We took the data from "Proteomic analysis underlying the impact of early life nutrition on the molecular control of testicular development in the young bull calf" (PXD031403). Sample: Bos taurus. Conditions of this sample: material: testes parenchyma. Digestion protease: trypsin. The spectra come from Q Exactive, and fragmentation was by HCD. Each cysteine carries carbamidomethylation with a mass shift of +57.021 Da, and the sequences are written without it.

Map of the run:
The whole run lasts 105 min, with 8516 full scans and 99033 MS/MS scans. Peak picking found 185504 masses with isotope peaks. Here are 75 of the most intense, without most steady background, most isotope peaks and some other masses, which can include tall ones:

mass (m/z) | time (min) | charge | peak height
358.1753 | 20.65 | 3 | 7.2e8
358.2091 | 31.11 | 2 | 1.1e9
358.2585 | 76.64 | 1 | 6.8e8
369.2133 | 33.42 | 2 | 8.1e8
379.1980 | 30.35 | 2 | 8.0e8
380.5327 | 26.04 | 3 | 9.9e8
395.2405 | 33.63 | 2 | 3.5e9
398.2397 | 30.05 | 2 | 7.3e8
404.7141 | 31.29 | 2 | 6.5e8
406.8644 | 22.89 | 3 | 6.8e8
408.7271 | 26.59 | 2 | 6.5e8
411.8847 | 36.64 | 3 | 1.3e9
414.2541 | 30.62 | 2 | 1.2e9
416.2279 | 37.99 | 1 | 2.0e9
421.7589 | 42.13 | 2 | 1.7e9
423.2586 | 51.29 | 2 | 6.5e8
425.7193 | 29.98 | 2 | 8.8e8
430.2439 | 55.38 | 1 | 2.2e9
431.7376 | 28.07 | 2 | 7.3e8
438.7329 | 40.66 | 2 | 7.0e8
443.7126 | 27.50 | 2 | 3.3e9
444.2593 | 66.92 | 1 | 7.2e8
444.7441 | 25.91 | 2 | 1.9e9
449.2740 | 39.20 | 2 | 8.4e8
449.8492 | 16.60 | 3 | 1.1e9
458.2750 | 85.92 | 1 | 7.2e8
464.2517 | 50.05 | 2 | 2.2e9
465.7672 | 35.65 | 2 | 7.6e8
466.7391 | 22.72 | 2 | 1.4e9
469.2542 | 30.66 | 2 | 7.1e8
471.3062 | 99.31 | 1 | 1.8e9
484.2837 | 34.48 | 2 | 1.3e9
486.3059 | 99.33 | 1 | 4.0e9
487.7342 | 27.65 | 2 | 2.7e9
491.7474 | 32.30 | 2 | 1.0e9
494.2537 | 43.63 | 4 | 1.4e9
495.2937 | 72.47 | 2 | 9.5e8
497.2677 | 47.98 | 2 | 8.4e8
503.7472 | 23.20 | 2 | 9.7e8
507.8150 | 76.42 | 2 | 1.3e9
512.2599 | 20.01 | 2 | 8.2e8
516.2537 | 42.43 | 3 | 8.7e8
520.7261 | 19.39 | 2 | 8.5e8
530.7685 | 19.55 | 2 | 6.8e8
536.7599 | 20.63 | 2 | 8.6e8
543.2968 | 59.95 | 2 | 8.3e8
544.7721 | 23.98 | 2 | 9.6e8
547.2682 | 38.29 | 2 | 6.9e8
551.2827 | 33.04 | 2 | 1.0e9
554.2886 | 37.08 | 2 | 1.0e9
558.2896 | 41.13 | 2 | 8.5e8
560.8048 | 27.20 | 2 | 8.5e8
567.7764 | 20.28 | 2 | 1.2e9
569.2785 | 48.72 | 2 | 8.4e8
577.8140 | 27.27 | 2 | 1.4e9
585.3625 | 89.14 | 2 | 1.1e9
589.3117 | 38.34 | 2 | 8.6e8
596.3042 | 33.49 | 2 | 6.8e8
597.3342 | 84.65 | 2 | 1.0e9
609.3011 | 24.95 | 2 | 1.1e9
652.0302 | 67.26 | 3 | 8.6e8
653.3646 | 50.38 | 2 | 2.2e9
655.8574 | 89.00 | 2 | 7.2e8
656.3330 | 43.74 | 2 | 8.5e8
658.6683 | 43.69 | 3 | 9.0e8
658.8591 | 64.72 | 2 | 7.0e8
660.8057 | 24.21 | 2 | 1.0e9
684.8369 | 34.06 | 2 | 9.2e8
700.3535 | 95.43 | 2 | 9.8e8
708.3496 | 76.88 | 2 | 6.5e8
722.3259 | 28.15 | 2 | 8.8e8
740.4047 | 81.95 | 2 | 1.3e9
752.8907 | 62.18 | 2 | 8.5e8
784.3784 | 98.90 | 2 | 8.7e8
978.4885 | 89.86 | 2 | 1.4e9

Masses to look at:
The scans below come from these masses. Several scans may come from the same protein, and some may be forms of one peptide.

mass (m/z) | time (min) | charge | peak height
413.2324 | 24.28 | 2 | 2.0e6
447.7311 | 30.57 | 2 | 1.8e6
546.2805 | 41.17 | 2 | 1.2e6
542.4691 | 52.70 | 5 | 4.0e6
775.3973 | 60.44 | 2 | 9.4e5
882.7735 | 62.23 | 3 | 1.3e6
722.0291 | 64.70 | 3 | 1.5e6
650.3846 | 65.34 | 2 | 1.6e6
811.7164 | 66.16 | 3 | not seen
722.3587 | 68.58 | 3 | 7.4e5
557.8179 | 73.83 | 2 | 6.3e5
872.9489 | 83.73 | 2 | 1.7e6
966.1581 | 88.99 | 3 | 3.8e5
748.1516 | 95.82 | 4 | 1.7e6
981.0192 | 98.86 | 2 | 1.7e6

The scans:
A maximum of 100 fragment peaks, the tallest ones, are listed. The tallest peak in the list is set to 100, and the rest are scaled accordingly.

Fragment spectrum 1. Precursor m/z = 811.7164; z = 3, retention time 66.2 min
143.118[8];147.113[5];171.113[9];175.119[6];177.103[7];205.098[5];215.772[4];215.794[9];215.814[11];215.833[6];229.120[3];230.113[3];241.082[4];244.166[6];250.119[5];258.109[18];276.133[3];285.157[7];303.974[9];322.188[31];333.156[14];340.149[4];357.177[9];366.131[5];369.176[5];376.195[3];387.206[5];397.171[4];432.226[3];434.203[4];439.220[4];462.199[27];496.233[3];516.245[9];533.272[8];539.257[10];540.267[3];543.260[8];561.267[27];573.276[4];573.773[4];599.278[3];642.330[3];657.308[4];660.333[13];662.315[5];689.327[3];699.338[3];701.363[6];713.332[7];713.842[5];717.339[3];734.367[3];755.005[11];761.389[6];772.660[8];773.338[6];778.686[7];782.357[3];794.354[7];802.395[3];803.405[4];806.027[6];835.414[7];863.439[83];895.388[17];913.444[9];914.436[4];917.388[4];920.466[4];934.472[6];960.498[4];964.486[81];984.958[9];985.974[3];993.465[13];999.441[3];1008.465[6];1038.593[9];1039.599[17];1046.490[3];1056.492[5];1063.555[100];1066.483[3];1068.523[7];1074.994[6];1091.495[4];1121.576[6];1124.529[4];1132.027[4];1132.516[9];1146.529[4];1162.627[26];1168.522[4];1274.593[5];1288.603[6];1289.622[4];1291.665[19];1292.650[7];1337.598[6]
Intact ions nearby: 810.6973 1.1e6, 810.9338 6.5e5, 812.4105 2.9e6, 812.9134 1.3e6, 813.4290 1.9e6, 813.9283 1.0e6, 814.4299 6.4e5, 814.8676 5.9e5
Suggested sequence: VANYCSTHLLEHITNNEDFR
Confidence: confident, 99%
Protein: Protein phosphatase 1B (PPM1B, O62830)
Ion assignments: 175.119 [y1] | 322.188 [y2] | 794.354 [y6] | 895.388 [y7] | 1008.465 [y8] | 573.276 [y9++] | 1274.593 [y10] | 913.444 [y15++] | 993.465 [y16++] | 1074.994 [y17++] | 1132.027 [y18++] | 171.113 [b2] | 285.157 [b3] | 1046.490 [b9] | 1288.603 [b11] | 713.332 [b12++] | 1056.492 [b18++] | 496.233 [y8-NH3++] | 984.958 [y16-NH3++] | 1066.483 [y17-NH3++] | 143.118 [a2] | 806.027 [parent-NH3+++] | 573.773 [y9++ isotope]
Probably mixed in: GFQEVVTPNIYNSR/2 at m/z 812.41, with 205.098 [b2] | 333.156 [b3] | 376.195 [y3] | 462.199 [b4] | 539.257 [y4] | 561.267 [b5] | 660.333 [b6] | 761.389 [b7] | 863.439 [y7] | 964.486 [y8] | 1063.555 [y9] | 1162.627 [y10] | 1291.665 [y11]

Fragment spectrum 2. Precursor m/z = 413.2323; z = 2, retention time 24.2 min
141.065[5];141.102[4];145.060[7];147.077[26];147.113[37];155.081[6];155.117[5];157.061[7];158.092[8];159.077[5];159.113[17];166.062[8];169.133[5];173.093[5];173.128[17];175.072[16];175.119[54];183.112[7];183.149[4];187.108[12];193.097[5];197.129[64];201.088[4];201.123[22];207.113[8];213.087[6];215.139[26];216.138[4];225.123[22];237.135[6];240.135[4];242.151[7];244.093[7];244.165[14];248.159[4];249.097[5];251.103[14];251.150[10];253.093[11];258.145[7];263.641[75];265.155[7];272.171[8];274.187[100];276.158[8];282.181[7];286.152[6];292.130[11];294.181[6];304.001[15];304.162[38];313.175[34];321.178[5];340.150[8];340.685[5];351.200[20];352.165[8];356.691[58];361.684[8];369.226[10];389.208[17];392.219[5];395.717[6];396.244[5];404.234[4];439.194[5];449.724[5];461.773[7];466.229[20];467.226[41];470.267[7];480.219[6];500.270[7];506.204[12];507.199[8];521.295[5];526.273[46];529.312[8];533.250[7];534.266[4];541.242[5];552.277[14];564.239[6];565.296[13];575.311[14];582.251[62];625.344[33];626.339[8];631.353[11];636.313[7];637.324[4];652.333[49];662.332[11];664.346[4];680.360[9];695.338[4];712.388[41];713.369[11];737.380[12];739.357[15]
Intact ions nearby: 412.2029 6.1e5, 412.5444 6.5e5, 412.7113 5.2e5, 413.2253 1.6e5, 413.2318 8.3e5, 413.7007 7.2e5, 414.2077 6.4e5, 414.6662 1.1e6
Suggested sequence: LSVHDVR
Confidence: confident, 99%
Protein: Mitochondrial enolase superfamily member 1 (ENOSF1, Q2KIA9)
Ion assignments: 175.119 [y1] | 274.187 [y2] | 526.273 [y4] | 263.641 [y4++] | 625.344 [y5] | 313.175 [y5++] | 356.691 [y6++] | 201.123 [b2] | 552.277 [b5] | 158.092 [y1-NH3] | 183.112 [b2-H2O] | 282.181 [b3-H2O] | 534.266 [b5-H2O] | 173.128 [a2] | 439.194 [internal SVHD]

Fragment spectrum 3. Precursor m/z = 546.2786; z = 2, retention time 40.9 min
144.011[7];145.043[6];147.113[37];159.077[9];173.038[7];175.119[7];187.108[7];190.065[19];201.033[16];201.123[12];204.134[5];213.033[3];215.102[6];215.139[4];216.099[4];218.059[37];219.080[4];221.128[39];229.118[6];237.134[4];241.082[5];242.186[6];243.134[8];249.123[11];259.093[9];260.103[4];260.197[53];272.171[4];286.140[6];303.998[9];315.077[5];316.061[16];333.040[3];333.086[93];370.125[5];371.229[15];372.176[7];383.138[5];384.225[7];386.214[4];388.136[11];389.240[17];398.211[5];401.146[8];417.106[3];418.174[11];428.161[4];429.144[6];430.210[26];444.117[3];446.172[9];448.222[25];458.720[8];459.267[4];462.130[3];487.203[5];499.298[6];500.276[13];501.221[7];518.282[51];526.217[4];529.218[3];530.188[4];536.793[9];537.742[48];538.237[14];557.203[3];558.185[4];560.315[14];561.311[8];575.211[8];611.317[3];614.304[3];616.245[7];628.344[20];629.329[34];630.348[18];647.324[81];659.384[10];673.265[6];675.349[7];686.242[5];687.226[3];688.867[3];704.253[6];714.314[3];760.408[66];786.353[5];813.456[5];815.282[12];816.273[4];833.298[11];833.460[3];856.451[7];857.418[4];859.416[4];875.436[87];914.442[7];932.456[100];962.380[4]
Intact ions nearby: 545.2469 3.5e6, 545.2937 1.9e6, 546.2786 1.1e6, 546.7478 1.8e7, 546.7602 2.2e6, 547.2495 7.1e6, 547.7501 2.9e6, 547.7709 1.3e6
Suggested sequence: DVAM(ox)VTGGLGR
Confidence: fairly confident, 90%
Protein: V-type proton ATPase subunit S1 (ATP6AP1, P40682)
Ion assignments: 175.119 [y1] | 459.267 [y5] | 560.315 [y6] | 659.384 [y7] | 215.102 [b2] | 286.140 [b3] | 813.456 [y9-CH4SO] | 187.108 [a2]
Probably mixed in: CGDLEEELK/2 at m/z 546.75, with 147.113 [y1] | 218.059 [b2] | 260.197 [y2] | 333.086 [b3] | 389.240 [y3] | 446.172 [b4] | 518.282 [y4] | 575.211 [b5] | 647.324 [y5] | 704.253 [b6] | 760.408 [y6] | 833.298 [b7] | 875.436 [y7] | 932.456 [y8]

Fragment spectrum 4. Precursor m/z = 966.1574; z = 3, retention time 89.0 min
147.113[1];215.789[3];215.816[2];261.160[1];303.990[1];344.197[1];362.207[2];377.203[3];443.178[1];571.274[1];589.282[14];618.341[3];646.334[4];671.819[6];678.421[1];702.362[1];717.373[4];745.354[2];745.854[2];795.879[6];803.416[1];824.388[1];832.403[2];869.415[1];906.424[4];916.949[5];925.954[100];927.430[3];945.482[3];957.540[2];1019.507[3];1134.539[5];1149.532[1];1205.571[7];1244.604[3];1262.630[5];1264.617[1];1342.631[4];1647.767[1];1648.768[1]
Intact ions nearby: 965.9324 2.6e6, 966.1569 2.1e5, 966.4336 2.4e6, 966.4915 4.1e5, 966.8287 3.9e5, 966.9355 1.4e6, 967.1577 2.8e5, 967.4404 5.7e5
Suggested sequence: LLESEPPAVTLVPEQFSNANVDQSSPK
Confidence: tentative, 55%
Protein: Poly(ADP-ribose) glycohydrolase (PARG, O02776), if the peptide is right
Ion assignments: 147.113 [y1] | 945.482 [y9] | 1647.767 [y15] | 824.388 [y15++] | 1262.630 [y24-NH3++] | 1648.768 [y15 isotope]

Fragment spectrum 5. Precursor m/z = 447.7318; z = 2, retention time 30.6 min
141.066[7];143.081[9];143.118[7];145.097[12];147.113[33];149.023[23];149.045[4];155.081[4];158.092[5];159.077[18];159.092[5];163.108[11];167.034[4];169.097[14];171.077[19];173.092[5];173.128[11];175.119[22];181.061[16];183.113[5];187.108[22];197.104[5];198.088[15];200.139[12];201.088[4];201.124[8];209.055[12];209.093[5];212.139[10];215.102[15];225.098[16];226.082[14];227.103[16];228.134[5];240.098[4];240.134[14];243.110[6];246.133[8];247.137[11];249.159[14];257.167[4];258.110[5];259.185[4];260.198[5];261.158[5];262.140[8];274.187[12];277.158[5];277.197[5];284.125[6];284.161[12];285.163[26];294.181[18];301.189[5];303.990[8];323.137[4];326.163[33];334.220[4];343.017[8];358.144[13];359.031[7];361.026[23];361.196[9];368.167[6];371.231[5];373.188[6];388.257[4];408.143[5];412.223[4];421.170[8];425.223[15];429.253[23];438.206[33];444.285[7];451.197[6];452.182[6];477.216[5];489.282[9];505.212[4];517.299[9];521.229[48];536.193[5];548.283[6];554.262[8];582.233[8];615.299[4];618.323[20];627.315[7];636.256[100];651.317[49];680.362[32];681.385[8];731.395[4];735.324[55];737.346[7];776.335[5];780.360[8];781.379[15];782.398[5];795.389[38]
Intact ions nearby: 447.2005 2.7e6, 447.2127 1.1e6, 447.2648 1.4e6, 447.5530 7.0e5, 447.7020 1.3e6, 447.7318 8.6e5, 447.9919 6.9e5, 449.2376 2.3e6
Suggested sequence: VDYEQIK
Confidence: fairly confident, 90%
Protein: non-specific serine/threonine protein kinase (MAPKAPK2, F1MCX5)
Ion assignments: 147.113 [y1] | 260.198 [y2] | 388.257 [y3] | 517.299 [y4] | 680.362 [y5] | 795.389 [y6] | 215.102 [b2] | 371.231 [y3-NH3] | 187.108 [a2]

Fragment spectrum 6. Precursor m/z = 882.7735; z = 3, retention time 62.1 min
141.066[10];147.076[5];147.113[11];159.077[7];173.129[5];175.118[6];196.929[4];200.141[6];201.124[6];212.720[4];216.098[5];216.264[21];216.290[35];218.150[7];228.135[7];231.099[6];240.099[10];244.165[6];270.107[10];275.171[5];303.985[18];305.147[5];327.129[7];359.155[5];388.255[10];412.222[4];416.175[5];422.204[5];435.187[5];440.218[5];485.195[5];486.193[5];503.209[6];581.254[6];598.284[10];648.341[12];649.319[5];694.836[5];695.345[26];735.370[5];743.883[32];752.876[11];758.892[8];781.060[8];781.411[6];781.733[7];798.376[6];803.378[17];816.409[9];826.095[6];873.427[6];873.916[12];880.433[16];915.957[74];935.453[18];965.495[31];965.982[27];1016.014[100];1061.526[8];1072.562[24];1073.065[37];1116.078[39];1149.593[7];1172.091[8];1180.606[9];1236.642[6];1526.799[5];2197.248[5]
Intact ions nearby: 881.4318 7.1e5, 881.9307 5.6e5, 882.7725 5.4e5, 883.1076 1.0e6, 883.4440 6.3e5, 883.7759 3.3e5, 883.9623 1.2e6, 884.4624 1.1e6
Suggested sequence: GTEQSITVAQDEGIRPNTTMEGLAK
Confidence: confident, 99%
Protein: Acetyl-CoA acyltransferase 1 (ACAA1, Q3ZC41)
Ion assignments: 147.113 [y1] | 218.150 [y2] | 388.255 [y4] | 648.341 [y6] | 1061.526 [y10] | 758.892 [y14++] | 880.433 [y16++] | 915.957 [y17++] | 965.495 [y18++] | 1016.014 [y19++] | 1072.562 [y20++] | 1116.078 [y21++] | 159.077 [b2] | 416.175 [b4] | 503.209 [b5] | 816.409 [b8] | 200.141 [y2-H2O] | 201.124 [y2-NH3] | 141.066 [b2-H2O] | 270.107 [b3-H2O] | 485.195 [b5-H2O] | 598.284 [b6-H2O] | 216.098 [internal QS] | 231.099 [internal TE] | 359.155 [internal TEQ] | 1073.065 [y20++ isotope]

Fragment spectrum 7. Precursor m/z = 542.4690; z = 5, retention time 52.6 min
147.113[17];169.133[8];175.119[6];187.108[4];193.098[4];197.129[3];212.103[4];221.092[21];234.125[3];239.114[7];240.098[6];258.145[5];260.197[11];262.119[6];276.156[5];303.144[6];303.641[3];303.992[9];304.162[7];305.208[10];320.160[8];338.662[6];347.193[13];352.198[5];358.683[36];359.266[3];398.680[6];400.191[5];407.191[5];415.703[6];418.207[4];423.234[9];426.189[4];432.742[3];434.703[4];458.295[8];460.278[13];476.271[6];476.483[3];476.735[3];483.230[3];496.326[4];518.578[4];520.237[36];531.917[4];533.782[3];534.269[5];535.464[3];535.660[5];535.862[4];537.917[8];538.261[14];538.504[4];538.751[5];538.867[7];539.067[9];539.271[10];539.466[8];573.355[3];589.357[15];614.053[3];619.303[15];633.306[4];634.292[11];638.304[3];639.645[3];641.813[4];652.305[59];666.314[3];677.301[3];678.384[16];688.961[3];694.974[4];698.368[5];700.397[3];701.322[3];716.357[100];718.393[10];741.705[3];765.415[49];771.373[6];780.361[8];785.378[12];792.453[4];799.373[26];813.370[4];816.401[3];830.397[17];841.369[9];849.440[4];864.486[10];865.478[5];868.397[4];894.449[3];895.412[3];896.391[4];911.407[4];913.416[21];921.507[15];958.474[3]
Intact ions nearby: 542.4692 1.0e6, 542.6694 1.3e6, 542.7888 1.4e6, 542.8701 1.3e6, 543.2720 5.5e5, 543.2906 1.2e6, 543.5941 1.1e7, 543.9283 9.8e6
Suggested sequence: none found

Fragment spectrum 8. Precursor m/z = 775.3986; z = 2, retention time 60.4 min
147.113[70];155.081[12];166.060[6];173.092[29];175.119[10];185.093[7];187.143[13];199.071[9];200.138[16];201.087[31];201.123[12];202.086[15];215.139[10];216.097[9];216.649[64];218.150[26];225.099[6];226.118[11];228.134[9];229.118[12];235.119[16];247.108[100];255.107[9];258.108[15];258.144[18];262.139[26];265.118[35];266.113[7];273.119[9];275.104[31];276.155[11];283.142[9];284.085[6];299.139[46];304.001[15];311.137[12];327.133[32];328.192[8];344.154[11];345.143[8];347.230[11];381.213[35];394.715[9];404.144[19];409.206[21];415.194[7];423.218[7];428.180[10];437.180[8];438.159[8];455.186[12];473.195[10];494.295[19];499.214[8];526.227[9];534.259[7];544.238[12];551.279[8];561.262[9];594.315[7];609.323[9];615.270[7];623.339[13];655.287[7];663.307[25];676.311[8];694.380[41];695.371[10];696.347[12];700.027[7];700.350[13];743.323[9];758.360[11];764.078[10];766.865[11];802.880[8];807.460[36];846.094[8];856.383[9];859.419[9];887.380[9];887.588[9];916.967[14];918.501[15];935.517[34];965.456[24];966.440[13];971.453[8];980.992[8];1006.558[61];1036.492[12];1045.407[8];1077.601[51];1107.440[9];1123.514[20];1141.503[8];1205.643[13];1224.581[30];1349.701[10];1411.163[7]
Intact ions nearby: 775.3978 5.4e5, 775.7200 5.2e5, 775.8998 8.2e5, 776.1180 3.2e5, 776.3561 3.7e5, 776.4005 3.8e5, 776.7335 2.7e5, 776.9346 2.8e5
Suggested sequence: AEGSQAAQLAEIYAK
Confidence: confident, 99%
Protein: ATP-binding cassette sub-family F member 3 (ABCF3, A4FUE2)
Ion assignments: 147.113 [y1] | 218.150 [y2] | 381.213 [y3] | 494.295 [y4] | 623.339 [y5] | 694.380 [y6] | 807.460 [y7] | 935.517 [y8] | 1006.558 [y9] | 1077.601 [y10] | 1205.643 [y11] | 1349.701 [y13] | 201.087 [b2] | 258.108 [b3] | 345.143 [b4] | 473.195 [b5] | 544.238 [b6] | 615.270 [b7] | 743.323 [b8] | 200.138 [y2-H2O] | 201.123 [y2-NH3] | 918.501 [y8-NH3] | 594.315 [y11-H2O++] | 327.133 [b4-H2O] | 455.186 [b5-H2O] | 526.227 [b6-H2O] | 173.092 [a2] | 255.107 [internal GSQ-H2O] | 273.119 [internal GSQ] | 344.154 [internal GSQA]

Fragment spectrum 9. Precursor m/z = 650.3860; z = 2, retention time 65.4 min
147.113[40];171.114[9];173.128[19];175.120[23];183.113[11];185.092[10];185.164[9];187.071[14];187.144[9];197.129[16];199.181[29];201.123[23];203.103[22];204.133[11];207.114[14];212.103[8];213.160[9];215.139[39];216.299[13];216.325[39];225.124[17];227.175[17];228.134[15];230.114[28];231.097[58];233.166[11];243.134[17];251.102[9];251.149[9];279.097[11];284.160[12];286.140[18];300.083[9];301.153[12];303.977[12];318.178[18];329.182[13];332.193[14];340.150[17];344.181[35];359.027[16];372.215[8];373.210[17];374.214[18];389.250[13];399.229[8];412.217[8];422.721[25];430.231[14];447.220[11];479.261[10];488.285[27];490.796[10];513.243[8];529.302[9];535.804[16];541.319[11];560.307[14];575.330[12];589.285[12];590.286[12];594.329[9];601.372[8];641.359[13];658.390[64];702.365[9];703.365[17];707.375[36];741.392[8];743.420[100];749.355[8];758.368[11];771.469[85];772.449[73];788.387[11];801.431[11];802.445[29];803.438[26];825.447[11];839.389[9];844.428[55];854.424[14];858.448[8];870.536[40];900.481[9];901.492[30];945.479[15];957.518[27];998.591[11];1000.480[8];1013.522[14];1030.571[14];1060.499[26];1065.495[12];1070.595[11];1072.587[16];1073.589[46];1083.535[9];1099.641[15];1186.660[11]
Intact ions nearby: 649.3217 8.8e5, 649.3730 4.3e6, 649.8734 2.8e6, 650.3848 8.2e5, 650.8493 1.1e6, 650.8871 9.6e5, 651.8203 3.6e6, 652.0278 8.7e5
Suggested sequence: VTTQVLGLGINGK
Confidence: confident, 99%
Protein: non-specific serine/threonine protein kinase (MAPKAPK2, F1MCX5)
Ion assignments: 147.113 [y1] | 204.133 [y2] | 318.178 [y3] | 488.285 [y5] | 601.372 [y6] | 658.390 [y7] | 771.469 [y8] | 870.536 [y9] | 998.591 [y10] | 1099.641 [y11] | 201.123 [b2] | 430.231 [b4] | 529.302 [b5] | 301.153 [y3-NH3] | 641.359 [y7-NH3] | 541.319 [y11-H2O++] | 183.113 [b2-H2O] | 284.160 [b3-H2O] | 412.217 [b4-H2O] | 173.128 [a2] | 228.134 [internal GLG] | 329.182 [internal TQV]
Probably mixed in: LGVQVVITDPEK/2 at m/z 649.37, with 171.114 [b2] | 373.210 [y3] | 589.285 [y5] | 702.365 [y6] | 801.431 [y7]

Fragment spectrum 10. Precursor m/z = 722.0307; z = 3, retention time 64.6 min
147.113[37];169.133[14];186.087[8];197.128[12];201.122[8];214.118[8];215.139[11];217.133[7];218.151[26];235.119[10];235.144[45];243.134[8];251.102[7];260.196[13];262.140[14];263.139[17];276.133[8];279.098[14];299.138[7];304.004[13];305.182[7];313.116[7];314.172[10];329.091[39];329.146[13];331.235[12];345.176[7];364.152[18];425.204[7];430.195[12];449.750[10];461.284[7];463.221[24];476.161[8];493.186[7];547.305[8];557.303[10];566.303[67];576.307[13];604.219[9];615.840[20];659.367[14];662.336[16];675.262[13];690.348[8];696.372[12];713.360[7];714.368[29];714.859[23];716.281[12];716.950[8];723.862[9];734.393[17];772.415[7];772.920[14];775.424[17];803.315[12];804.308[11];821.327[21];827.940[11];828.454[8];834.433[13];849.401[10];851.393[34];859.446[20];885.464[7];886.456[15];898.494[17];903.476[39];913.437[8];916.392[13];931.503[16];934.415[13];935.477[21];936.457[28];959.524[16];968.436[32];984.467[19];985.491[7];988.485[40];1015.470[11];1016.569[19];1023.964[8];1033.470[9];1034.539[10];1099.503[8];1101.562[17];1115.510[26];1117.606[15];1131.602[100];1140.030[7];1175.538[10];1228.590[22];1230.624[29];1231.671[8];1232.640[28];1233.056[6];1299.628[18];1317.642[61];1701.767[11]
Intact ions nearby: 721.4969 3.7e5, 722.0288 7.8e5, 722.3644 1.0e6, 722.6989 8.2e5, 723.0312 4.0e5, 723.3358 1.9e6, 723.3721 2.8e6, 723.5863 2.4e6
Suggested sequence: QGCFQAEIVPVTTTVRDDK
Confidence: confident, 99%
Protein: Acetyl-CoA acyltransferase 1 (ACAA1, Q3ZC41)
Ion assignments: 147.113 [y1] | 262.140 [y2] | 834.433 [y7] | 935.477 [y8] | 1034.539 [y9] | 1131.602 [y10] | 566.303 [y10++] | 615.840 [y11++] | 772.415 [y14++] | 186.087 [b2] | 493.186 [b4] | 821.327 [b7] | 934.415 [b8] | 1033.470 [b9] | 557.303 [y10-H2O++] | 827.940 [y15-NH3++] | 329.091 [b3-NH3] | 476.161 [b4-NH3] | 604.219 [b5-NH3] | 675.262 [b6-NH3] | 803.315 [b7-H2O] | 804.308 [b7-NH3] | 916.392 [b8-H2O] | 1015.470 [b9-H2O] | 885.464 [b16-H2O++] | 314.172 [internal AEI] | 329.146 [internal QAE]

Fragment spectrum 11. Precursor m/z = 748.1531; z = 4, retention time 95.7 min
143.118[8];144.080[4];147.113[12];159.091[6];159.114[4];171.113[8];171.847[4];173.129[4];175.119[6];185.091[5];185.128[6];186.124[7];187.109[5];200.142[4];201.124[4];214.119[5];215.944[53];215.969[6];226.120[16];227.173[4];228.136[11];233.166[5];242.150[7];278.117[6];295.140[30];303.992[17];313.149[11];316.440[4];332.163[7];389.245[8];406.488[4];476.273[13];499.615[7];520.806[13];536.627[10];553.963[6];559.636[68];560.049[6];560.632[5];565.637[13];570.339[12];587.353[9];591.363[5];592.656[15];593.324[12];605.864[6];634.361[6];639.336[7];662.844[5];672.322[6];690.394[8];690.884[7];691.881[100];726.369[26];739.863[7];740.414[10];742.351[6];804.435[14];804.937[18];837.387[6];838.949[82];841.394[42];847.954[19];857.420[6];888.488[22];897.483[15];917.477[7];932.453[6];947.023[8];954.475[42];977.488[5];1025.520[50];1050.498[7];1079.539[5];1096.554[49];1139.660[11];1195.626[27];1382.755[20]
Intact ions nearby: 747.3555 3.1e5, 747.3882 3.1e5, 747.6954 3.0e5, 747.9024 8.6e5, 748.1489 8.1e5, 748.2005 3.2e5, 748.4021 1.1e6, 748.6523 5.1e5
Suggested sequence: not identified

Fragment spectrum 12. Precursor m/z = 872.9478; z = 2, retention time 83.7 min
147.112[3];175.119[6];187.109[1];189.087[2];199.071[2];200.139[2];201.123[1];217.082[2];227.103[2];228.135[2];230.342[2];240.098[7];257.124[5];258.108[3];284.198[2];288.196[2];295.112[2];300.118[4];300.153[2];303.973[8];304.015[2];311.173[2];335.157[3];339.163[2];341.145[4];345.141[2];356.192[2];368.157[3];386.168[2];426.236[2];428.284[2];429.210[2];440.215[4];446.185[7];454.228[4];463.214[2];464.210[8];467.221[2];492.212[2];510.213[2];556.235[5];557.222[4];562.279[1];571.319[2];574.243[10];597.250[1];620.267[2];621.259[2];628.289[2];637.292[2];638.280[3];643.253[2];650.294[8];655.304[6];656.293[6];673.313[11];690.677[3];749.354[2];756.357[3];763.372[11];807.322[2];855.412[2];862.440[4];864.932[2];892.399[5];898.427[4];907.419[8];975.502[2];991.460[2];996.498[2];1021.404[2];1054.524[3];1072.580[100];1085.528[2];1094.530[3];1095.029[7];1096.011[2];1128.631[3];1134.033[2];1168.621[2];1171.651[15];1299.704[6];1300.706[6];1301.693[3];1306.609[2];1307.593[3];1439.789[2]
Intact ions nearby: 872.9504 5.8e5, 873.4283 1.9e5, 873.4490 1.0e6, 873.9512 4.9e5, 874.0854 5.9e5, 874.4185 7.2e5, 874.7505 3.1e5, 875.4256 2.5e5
Suggested sequence: TSEQQVPLVLWSSDR
Confidence: confident, 99%
Protein: V-type proton ATPase subunit S1 (ATP6AP1, P40682)
Ion assignments: 175.119 [y1] | 464.210 [y4] | 650.294 [y5] | 763.372 [y6] | 862.440 [y7] | 1072.580 [y9] | 1171.651 [y10] | 1299.704 [y11] | 189.087 [b2] | 446.185 [b4] | 574.243 [b5] | 673.313 [b6] | 300.118 [b3-H2O] | 556.235 [b5-H2O] | 557.222 [b5-NH3] | 655.304 [b6-H2O] | 656.293 [b6-NH3] | 199.071 [internal SE-H2O] | 200.139 [internal QV-CO] | 217.082 [internal SE] | 228.135 [internal QV] | 240.098 [internal EQ-H2O] | 257.124 [internal QQ] | 258.108 [internal EQ] | 345.141 [internal SEQ] | 356.192 [internal QQV] | 368.157 [internal EQQ-H2O] | 386.168 [internal EQQ] | 1300.706 [y11 isotope]

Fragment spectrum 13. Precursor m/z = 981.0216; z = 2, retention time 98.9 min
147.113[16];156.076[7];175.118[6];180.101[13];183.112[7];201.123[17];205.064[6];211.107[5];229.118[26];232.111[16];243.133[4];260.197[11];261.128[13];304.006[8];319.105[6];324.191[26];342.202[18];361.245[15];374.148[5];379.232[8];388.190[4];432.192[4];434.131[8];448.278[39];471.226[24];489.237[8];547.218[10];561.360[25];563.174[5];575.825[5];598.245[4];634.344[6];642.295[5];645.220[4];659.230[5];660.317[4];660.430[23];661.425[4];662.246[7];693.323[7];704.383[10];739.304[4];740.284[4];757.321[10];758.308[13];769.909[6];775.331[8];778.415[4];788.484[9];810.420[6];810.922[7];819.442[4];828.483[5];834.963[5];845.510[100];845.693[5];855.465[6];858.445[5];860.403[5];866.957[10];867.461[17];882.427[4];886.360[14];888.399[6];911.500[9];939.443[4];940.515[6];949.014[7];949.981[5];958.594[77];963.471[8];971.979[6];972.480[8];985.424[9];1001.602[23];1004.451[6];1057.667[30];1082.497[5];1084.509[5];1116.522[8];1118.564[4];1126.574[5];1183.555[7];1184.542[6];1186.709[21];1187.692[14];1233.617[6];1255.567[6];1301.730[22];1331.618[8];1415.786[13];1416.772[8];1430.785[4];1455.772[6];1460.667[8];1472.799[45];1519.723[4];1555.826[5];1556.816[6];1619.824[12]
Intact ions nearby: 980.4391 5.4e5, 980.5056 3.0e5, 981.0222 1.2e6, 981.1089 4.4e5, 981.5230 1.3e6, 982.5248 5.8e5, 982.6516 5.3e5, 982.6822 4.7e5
Suggested sequence: EVLM(ox)GNDEVIGQVLSTLK
Confidence: confident, 99%
Protein: V-type proton ATPase subunit S1 (ATP6AP1, P40682)
Ion assignments: 147.113 [y1] | 260.197 [y2] | 361.245 [y3] | 448.278 [y4] | 561.360 [y5] | 660.430 [y6] | 788.484 [y7] | 845.510 [y8] | 958.594 [y9] | 1057.667 [y10] | 1186.709 [y11] | 1301.730 [y12] | 1415.786 [y13] | 1472.799 [y14] | 1619.824 [y15] | 810.420 [y15++] | 866.957 [y16++] | 229.118 [b2] | 342.202 [b3] | 489.237 [b4] | 775.331 [b7] | 1116.522 [b10] | 828.483 [y8-NH3] | 1455.772 [y14-NH3] | 1555.826 [y15-CH4SO] | 778.415 [y15-CH4SO++] | 834.963 [y16-CH4SO++] | 858.445 [y16-NH3++] | 211.107 [b2-H2O] | 324.191 [b3-H2O] | 471.226 [b4-H2O] | 642.295 [b6-H2O] | 757.321 [b7-H2O] | 758.308 [b7-NH3] | 886.360 [b8-H2O] | 939.443 [b9-CH4SO] | 985.424 [b9-H2O] | 201.123 [a2] | 949.014 [parent-CH4SO++] | 205.064 [internal M(ox)G] | 261.128 [internal LM(ox)] | 319.105 [internal M(ox)GN] | 432.192 [internal LM(ox)GN] | 434.131 [internal M(ox)GND] | 810.922 [y15++ isotope] | 867.461 [y16++ isotope]

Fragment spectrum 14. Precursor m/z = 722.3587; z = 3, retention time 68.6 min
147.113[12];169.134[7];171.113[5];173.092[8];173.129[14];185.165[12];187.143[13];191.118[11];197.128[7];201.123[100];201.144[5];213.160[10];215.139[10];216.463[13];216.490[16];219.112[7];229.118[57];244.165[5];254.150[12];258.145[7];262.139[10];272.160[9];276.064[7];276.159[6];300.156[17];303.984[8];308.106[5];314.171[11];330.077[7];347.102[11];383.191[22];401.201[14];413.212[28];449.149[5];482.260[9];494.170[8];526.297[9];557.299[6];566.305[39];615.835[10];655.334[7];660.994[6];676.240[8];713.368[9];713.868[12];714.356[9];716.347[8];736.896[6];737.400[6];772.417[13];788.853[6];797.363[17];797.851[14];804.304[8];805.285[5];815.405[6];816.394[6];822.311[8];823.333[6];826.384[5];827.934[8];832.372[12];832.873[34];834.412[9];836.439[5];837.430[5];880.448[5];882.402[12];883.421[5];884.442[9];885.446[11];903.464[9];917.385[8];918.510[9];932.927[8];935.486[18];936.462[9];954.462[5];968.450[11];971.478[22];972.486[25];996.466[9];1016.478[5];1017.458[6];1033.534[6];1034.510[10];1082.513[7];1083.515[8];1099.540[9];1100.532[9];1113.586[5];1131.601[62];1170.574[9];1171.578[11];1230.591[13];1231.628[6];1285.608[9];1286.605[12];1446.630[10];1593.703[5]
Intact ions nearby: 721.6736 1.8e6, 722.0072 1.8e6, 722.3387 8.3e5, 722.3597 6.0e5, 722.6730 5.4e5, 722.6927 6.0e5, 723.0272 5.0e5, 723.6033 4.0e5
Relative to scan 10, this peptide measures about 0.98 Da heavier. Shared peaks include that scan's y1, y2, y8, y10, y10++, y11++ and y14++. Moved by the same mass: scan 10's b4 to 494.170, b7 to 822.311.
Suggested sequence: Q(deam)GCFQAEIVPVTTTVRDDK
Confidence: fairly confident, 85%
Protein: Acetyl-CoA acyltransferase 1 (ACAA1, Q3ZC41)
Ion assignments: 147.113 [y1] | 262.139 [y2] | 935.486 [y8] | 1131.601 [y10] | 566.305 [y10++] | 615.835 [y11++] | 736.896 [y13++] | 772.417 [y14++] | 836.439 [y15++] | 347.102 [b3] | 494.170 [b4] | 822.311 [b7] | 1230.591 [b11] | 1113.586 [y10-H2O] | 557.299 [y10-H2O++] | 827.934 [y15-NH3++] | 330.077 [b3-NH3] | 676.240 [b6-NH3] | 804.304 [b7-H2O] | 805.285 [b7-NH3] | 917.385 [b8-H2O] | 716.347 [parent-H2O+++] | 314.171 [internal AEI] | 737.400 [y13++ isotope]

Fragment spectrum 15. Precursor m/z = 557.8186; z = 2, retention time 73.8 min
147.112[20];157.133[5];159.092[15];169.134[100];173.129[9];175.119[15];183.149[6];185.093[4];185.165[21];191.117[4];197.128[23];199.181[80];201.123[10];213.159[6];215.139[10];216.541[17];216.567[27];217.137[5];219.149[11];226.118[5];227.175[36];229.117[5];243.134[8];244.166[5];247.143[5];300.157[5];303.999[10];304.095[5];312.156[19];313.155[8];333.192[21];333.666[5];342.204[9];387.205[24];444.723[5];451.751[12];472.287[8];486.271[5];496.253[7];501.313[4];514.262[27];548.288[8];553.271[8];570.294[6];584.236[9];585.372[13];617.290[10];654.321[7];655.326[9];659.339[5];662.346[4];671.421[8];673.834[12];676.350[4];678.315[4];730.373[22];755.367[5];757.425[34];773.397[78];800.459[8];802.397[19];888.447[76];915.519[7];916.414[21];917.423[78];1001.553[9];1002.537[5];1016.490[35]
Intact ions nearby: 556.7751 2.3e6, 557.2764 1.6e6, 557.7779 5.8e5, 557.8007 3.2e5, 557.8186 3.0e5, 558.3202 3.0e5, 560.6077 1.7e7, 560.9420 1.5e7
Suggested sequence: LLMGDLTPVR
Confidence: confident, 99%
Protein: ATP-binding cassette sub-family F member 3 (ABCF3, A4FUE2)
Ion assignments: 175.119 [y1] | 472.287 [y4] | 585.372 [y5] | 757.425 [y7] | 1001.553 [y9] | 227.175 [b2] | 199.181 [a2] | 304.095 [internal MGD]
Probably mixed in: PVDFTGYWK/2 at m/z 556.77, with 147.112 [y1] | 197.128 [b2] | 312.156 [b3] | 333.192 [y2] | 496.253 [y3] | 617.290 [b6] | 654.321 [y5] | 916.414 [y7]

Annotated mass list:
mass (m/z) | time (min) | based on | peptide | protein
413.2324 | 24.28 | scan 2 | LSVHDVR | ENOSF1
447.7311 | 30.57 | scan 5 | VDYEQIK | MAPKAPK2
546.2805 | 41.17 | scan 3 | DVAM(ox)VTGGLGR | ATP6AP1
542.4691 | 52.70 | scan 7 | not assigned | -
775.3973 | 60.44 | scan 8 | AEGSQAAQLAEIYAK | ABCF3
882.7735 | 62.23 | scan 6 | GTEQSITVAQDEGIRPNTTMEGLAK | ACAA1
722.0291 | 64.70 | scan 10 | QGCFQAEIVPVTTTVRDDK | ACAA1
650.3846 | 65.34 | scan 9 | VTTQVLGLGINGK | MAPKAPK2
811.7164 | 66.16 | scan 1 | VANYCSTHLLEHITNNEDFR | PPM1B
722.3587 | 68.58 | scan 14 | Q(deam)GCFQAEIVPVTTTVRDDK | ACAA1
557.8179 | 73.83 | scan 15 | LLMGDLTPVR | ABCF3
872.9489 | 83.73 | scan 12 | TSEQQVPLVLWSSDR | ATP6AP1
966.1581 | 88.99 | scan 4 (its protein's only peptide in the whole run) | LLESEPPAVTLVPEQFSNANVDQSSPK (uncertain) | PARG, if the peptide is right (rests on one peptide)
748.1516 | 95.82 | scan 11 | not assigned | -
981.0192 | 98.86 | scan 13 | EVLM(ox)GNDEVIGQVLSTLK | ATP6AP1

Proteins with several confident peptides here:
- Scans 3, 12 and 13: 3 peptides of V-type proton ATPase subunit S1 (ATP6AP1, P40682). These scans cover residues 37-51, 191-208 and 229-239 of its 468 residues.
- Scans 5 and 9: 2 peptides of non-specific serine/threonine protein kinase (MAPKAPK2, F1MCX5). These scans cover residues 74-86 and 410-416 of its 445 residues.
- Scans 6, 10 and 14: 2 peptides of Acetyl-CoA acyltransferase 1 (ACAA1, Q3ZC41). These scans cover residues 216-259 of its 424 residues.
- Scans 8 and 15: 2 peptides of ATP-binding cassette sub-family F member 3 (ABCF3, A4FUE2). These scans cover residues 280-294 and 537-546 of its 709 residues.